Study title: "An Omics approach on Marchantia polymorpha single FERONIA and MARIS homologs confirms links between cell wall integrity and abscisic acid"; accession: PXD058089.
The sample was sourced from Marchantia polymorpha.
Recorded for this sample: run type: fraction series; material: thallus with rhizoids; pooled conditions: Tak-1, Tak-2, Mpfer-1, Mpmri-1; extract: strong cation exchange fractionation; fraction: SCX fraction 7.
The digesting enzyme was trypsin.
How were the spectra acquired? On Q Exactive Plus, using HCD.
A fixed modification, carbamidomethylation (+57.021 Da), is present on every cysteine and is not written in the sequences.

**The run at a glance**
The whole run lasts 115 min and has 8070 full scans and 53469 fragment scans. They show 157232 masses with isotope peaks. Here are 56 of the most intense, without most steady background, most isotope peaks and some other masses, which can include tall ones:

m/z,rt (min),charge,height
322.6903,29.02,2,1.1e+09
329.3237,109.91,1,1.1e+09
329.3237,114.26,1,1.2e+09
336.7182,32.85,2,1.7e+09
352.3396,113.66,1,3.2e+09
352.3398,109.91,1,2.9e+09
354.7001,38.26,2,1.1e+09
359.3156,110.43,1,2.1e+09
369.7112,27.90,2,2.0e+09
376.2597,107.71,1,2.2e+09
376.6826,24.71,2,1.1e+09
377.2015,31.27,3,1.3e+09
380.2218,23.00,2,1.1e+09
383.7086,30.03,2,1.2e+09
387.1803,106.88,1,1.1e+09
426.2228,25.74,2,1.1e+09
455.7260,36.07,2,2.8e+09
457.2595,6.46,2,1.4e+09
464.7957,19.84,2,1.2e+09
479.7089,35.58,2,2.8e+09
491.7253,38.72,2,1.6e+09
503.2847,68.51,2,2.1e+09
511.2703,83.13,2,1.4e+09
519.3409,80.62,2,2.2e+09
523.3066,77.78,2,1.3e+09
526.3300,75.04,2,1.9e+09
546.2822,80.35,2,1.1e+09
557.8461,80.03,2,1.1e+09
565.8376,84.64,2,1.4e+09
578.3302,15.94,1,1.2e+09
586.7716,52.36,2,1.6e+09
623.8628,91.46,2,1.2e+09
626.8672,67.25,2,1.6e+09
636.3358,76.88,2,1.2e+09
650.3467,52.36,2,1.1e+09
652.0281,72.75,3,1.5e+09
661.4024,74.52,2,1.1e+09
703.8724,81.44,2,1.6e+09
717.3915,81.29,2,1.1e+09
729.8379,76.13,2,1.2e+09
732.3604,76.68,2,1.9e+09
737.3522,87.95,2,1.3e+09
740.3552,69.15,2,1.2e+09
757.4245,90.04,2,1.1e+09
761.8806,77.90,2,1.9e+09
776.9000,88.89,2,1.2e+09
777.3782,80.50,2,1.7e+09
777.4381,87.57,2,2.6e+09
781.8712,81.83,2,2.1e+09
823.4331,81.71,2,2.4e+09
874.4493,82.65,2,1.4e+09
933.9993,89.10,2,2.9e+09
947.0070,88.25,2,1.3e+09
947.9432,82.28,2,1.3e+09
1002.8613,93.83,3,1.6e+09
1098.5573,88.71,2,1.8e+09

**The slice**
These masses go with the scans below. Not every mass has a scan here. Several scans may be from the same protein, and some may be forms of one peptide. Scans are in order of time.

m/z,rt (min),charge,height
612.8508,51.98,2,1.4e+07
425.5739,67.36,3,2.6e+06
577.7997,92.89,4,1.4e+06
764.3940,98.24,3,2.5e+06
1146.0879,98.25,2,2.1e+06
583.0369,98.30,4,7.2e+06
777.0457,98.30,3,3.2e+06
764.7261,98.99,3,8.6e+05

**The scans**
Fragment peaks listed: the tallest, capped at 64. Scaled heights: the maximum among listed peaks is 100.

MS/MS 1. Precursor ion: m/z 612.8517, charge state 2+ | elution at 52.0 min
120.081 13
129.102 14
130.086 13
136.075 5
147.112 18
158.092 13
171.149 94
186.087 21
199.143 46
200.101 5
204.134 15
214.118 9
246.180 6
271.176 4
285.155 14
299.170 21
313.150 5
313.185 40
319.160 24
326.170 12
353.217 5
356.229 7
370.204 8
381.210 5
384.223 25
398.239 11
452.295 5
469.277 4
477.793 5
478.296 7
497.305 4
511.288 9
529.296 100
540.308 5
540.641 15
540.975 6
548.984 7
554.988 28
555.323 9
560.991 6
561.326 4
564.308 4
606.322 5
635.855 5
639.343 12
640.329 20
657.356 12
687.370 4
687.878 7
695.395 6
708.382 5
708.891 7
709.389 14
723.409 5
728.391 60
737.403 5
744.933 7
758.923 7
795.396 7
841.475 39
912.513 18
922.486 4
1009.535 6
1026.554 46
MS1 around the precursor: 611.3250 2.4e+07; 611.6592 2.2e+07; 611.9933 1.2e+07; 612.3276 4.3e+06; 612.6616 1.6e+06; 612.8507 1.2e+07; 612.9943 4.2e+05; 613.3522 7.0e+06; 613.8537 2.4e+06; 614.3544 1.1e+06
Best candidate: VVNALAQPIDGK (prob. 99%)
Source protein: ATP synthase subunit alpha, chloroplastic (atpA, P06283)
Peaks accounted for:
- y5, 529.296
- a2, 171.149
- y7, 728.391
- y10, 1026.554
- b2, 199.143
- b3, 313.185
- y8, 841.475
- b4, 384.223
- y3, 319.160
- internal NA, 186.087
- internal NAL, 299.170
- y6-NH3, 640.329
- y9, 912.513
- y1, 147.112
- y2, 204.134
- y1-H2O, 129.102
- internal VNA, 285.155
- y1-NH3, 130.086
- internal NA-CO, 158.092
- y6, 657.356
- internal PID, 326.170
- y6-H2O, 639.343
- internal VNAL, 398.239
- y5-H2O, 511.288
- internal VN, 214.118
- internal NALA, 370.204
- a4, 356.229
- y10-NH3, 1009.535
- internal AQ, 200.101
- b5, 497.305

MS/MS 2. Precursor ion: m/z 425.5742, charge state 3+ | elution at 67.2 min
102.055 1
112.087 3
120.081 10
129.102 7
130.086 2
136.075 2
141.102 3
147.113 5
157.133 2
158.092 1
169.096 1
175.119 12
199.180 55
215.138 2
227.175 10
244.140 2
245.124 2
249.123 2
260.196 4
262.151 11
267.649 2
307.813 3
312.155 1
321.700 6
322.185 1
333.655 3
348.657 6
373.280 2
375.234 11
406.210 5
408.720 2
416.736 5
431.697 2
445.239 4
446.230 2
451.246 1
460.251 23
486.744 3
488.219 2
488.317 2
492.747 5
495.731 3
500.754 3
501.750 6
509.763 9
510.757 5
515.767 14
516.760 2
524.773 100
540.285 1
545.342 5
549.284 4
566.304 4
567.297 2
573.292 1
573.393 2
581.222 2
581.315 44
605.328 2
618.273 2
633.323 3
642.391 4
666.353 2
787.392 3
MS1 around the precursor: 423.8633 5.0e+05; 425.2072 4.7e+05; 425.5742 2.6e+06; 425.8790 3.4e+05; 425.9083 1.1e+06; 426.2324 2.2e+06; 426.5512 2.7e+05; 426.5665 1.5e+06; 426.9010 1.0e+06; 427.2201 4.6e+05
Best candidate: unassigned

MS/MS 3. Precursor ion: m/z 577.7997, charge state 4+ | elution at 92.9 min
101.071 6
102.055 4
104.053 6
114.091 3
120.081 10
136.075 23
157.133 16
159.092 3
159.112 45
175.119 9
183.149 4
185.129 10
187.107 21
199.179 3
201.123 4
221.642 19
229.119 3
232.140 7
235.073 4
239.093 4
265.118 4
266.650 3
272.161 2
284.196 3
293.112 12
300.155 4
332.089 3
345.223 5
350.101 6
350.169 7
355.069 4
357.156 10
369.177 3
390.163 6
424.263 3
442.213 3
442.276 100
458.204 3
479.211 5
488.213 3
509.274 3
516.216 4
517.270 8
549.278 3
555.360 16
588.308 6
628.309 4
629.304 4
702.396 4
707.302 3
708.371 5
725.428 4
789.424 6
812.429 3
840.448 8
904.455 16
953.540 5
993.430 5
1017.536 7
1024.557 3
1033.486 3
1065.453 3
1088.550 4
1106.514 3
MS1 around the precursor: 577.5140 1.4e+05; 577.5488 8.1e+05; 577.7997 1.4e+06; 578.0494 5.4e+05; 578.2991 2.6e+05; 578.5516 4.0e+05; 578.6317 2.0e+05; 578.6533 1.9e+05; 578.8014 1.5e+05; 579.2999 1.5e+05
Best candidate: SVYEPMQTGLIAIDSM[+15.9949]IPIGR with an M+1 precursor (prob. 99%)
Source protein: ATP synthase subunit alpha, chloroplastic (atpA, P06283)
Peaks accounted for:
- y4, 442.276
- a2, 159.112
- immonium Y, 136.075
- b2, 187.107
- y4++, 221.642
- y5, 555.360
- internal IA-CO, 157.133
- y8, 904.455
- internal YE, 293.112
- internal PMQ, 357.156
- internal IA, 185.129
- y1, 175.119
- b3, 350.169
- y9, 1017.536
- y2, 232.140
- immonium M, 104.053
- y7, 789.424
- immonium Q, 101.071
- internal DSM[+15.9949], 350.101
- internal YEP, 390.163
- b4, 479.211
- y3, 345.223
- b9, 993.430
- y9-CH4SO, 953.540
- internal YE-CO, 265.118
- internal ID-CO, 201.123
- y6, 702.396
- internal AID, 300.155
- internal SM[+15.9949], 235.073
- y7-CH4SO, 725.428
- internal PMQTGL, 628.309
- immonium E, 102.055
- internal PMQT, 458.204
- b10, 1106.514
- internal ID, 229.119
- y4-H2O, 424.263
- b6, 707.302
- internal DSM[+15.9949]-H2O, 332.089
- internal GLI, 284.196
- y9++, 509.274
- internal TGL, 272.161

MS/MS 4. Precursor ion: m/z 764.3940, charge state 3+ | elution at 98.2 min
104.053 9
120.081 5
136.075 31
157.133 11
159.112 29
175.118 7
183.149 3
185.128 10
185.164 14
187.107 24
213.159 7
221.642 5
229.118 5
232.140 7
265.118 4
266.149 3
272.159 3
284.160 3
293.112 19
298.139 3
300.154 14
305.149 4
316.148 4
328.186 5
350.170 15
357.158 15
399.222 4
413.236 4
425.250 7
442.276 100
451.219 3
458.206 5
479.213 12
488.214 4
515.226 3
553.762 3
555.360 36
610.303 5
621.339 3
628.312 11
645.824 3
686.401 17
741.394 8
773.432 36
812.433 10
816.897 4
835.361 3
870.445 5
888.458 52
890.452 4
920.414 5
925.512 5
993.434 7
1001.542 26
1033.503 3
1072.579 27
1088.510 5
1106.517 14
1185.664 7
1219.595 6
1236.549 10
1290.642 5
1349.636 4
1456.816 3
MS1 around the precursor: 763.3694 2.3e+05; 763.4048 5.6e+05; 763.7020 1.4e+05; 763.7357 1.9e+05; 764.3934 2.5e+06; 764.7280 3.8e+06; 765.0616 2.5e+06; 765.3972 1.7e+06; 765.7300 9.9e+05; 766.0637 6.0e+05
Best candidate: SVYEPMQTGLIAIDSMIPIGR (prob. 99%)
Source protein: ATP synthase subunit alpha, chloroplastic (atpA, P06283)
Peaks accounted for:
- y4, 442.276
- y8, 888.458
- y5, 555.360
- y7, 773.432
- immonium Y, 136.075
- a2, 159.112
- y10, 1072.579
- y9, 1001.542
- b2, 187.107
- internal YE, 293.112
- y6, 686.401
- b3, 350.170
- internal PMQ, 357.158
- internal AID, 300.154
- b10, 1106.517
- b4, 479.213
- internal IA-CO, 157.133
- internal PMQTGL, 628.312
- internal IA, 185.128
- immonium M, 104.053
- y11, 1185.664
- y4-NH3, 425.250
- y2, 232.140
- b9, 993.434
- y1, 175.118
- b11, 1219.595
- y4++, 221.642
- internal PMQT, 458.206
- y8-H2O, 870.445
- b10-H2O, 1088.510
- internal ID, 229.118
- b12, 1290.642
- internal YE-CO, 265.118
- internal IAID, 413.236
- internal IDS, 316.148
- internal IDS-H2O, 298.139
- y14, 1456.816
- internal PMQTG, 515.226
- a4, 451.219
- internal TGL, 272.159
- b7, 835.361

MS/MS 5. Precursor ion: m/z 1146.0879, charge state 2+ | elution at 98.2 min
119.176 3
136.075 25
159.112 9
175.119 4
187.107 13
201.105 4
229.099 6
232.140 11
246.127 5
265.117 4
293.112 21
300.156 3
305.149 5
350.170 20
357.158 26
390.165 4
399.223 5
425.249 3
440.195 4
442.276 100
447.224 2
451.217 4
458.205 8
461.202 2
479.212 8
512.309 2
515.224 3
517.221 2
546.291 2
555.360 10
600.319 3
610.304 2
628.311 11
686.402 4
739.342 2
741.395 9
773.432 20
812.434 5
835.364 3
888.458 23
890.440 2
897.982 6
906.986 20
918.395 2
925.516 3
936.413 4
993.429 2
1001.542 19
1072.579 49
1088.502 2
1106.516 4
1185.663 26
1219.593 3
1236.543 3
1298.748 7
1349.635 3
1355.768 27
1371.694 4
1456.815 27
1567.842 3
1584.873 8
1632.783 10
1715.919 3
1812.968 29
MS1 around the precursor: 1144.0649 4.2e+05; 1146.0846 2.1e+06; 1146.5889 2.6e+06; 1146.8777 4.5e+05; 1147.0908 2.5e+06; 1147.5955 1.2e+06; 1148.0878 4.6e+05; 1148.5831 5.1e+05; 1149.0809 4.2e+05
Same neutral mass as scan 4, in a different charge state and at about the same time. Recurring here: scan 4's y5, y6, y7, y8, y9, y10, y11 and y14.
Best candidate: SVYEPMQTGLIAIDSMIPIGR (prob. 99%)
Source protein: ATP synthase subunit alpha, chloroplastic (atpA, P06283)
Peaks accounted for:
- y4, 442.276
- y10, 1072.579
- y17, 1812.968
- y13, 1355.768
- y14, 1456.815
- y11, 1185.663
- internal PMQ, 357.158
- immonium Y, 136.075
- y8, 888.458
- internal YE, 293.112
- y7, 773.432
- y17++, 906.986
- b3, 350.170
- y9, 1001.542
- b2, 187.107
- internal PMQTGL, 628.311
- y2, 232.140
- y5, 555.360
- a2, 159.112
- y15, 1584.873
- internal PMQT, 458.205
- b4, 479.212
- y12, 1298.748
- y17-H2O++, 897.982
- internal PM, 229.099
- internal YE-CO, 265.117
- internal PM-CO, 201.105
- internal YEP, 390.165
- y1, 175.119
- a4, 451.217
- b10, 1106.516
- y6, 686.402
- b8, 936.413
- b7, 835.364
- y16, 1715.919
- y15-NH3, 1567.842
- internal AID, 300.156
- b11, 1219.593
- internal PMQTG, 515.224
- y4-NH3, 425.249
- b10-H2O, 1088.502
- b8-H2O, 918.395
- b4-H2O, 461.202
- b9, 993.429

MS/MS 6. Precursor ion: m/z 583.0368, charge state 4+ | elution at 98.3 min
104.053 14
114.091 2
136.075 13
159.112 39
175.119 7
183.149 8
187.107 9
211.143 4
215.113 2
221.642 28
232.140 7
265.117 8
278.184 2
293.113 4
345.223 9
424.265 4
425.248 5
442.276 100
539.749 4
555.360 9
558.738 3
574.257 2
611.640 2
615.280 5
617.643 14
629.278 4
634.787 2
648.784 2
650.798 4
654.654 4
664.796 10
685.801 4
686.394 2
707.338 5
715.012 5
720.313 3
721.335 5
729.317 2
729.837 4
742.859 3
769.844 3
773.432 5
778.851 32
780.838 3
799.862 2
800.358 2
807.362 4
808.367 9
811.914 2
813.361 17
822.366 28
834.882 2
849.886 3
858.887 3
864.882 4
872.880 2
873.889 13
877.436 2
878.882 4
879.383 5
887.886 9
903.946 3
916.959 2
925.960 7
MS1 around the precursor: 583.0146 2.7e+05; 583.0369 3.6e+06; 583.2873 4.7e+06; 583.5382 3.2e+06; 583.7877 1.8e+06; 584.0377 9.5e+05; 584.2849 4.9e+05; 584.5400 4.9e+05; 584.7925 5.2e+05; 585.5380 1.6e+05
Relative to scan 5, the neutral mass is about 37.96 Da heavier. The peaks in common include that scan's b2, y1, y2, y4, y5, y6 and y7. Moved by the same mass, divided by the ion's charge: scan 5's y17++ to 925.960.
Best candidate: SVYEPMQTGLIAIDSMIPIGR plus a calcium ion in place of two protons (+37.947 Da), site not determined (prob. 90%)
Source protein: ATP synthase subunit alpha, chloroplastic (atpA, P06283)
Peaks accounted for:
- y4, 442.276
- a2, 159.112
- y4++, 221.642
- immonium M, 104.053
- immonium Y, 136.075
- b2, 187.107
- y3, 345.223
- y5, 555.360
- internal IP-CO, 183.149
- internal YE-CO, 265.117
- y17++, 925.960
- y1, 175.119
- y2, 232.140
- y7, 773.432
- y4-NH3, 425.248
- internal IP, 211.143
- internal YE, 293.113
- y4-H2O, 424.265
- y17-H2O++, 916.959
- y2-NH3, 215.113
- y16++, 877.436
- y6, 686.394
- y15++, 811.914
- y5++, 278.184

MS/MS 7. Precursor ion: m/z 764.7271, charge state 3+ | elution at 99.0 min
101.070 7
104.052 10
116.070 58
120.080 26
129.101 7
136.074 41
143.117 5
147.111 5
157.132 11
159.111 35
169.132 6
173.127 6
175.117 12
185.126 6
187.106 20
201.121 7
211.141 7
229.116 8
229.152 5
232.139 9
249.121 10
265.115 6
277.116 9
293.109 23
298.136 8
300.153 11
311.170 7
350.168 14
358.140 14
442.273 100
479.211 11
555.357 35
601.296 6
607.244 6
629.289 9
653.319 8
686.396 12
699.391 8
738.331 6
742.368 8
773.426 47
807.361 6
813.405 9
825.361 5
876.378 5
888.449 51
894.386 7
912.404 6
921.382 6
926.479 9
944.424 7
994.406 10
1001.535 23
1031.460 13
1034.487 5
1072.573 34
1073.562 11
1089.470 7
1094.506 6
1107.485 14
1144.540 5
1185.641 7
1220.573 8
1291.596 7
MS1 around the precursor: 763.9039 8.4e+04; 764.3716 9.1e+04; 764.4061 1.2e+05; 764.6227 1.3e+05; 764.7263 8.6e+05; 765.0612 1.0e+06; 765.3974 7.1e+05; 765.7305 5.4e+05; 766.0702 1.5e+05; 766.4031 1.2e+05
Against scan 5, the neutral mass is about 1.00 Da heavier. Shared peaks include that scan's y2, y4, y5, y6, y7, y8, y9 and y10. Shifted by that mass: that scan's b9 to 994.406, b11 to 1220.573.
Best candidate: SVYEPMQ[+0.9840]TGLIAIDSMIPIGR (prob. 90%)
Source protein: ATP synthase subunit alpha, chloroplastic (atpA, P06283)
Peaks accounted for:
- y4, 442.273
- y8, 888.449
- y7, 773.426
- immonium Y, 136.074
- a2, 159.111
- y5, 555.357
- y10, 1072.573
- y9, 1001.535
- internal YE, 293.109
- b2, 187.106
- b3, 350.168
- b10, 1107.485
- internal EPM, 358.140
- y6, 686.396
- y1, 175.117
- b4, 479.211
- internal IA-CO, 157.132
- internal AID, 300.153
- immonium M, 104.052
- b9, 994.406
- y2, 232.139
- internal PMQ[+0.9840]TGL, 629.289
- internal ID, 229.116
- b11, 1220.573
- internal ID-CO, 201.121
- internal IP, 211.141
- internal YE-CO, 265.115
- internal IA, 185.126

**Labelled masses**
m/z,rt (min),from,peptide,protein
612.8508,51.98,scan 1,VVNALAQPIDGK,atpA
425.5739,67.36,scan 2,unassigned,-
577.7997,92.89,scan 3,SVYEPMQTGLIAIDSM[+15.9949]IPIGR with an M+1 precursor,atpA
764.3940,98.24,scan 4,SVYEPMQTGLIAIDSMIPIGR,atpA
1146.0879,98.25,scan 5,SVYEPMQTGLIAIDSMIPIGR,atpA
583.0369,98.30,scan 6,SVYEPMQTGLIAIDSMIPIGR with a calcium ion in place of two protons (+37.947 Da); the site is not settled,atpA
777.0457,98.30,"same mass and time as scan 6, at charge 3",SVYEPMQTGLIAIDSMIPIGR with a calcium ion in place of two protons (+37.947 Da) (unlocalised),atpA
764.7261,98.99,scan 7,SVYEPMQ[+0.9840]TGLIAIDSMIPIGR,atpA

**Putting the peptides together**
- Scans 1, 3, 4, 5, 6 and 7: 2 peptides of ATP synthase subunit alpha, chloroplastic (atpA, P06283). These scans cover residues 108-119 and 142-162 of its 507 residues.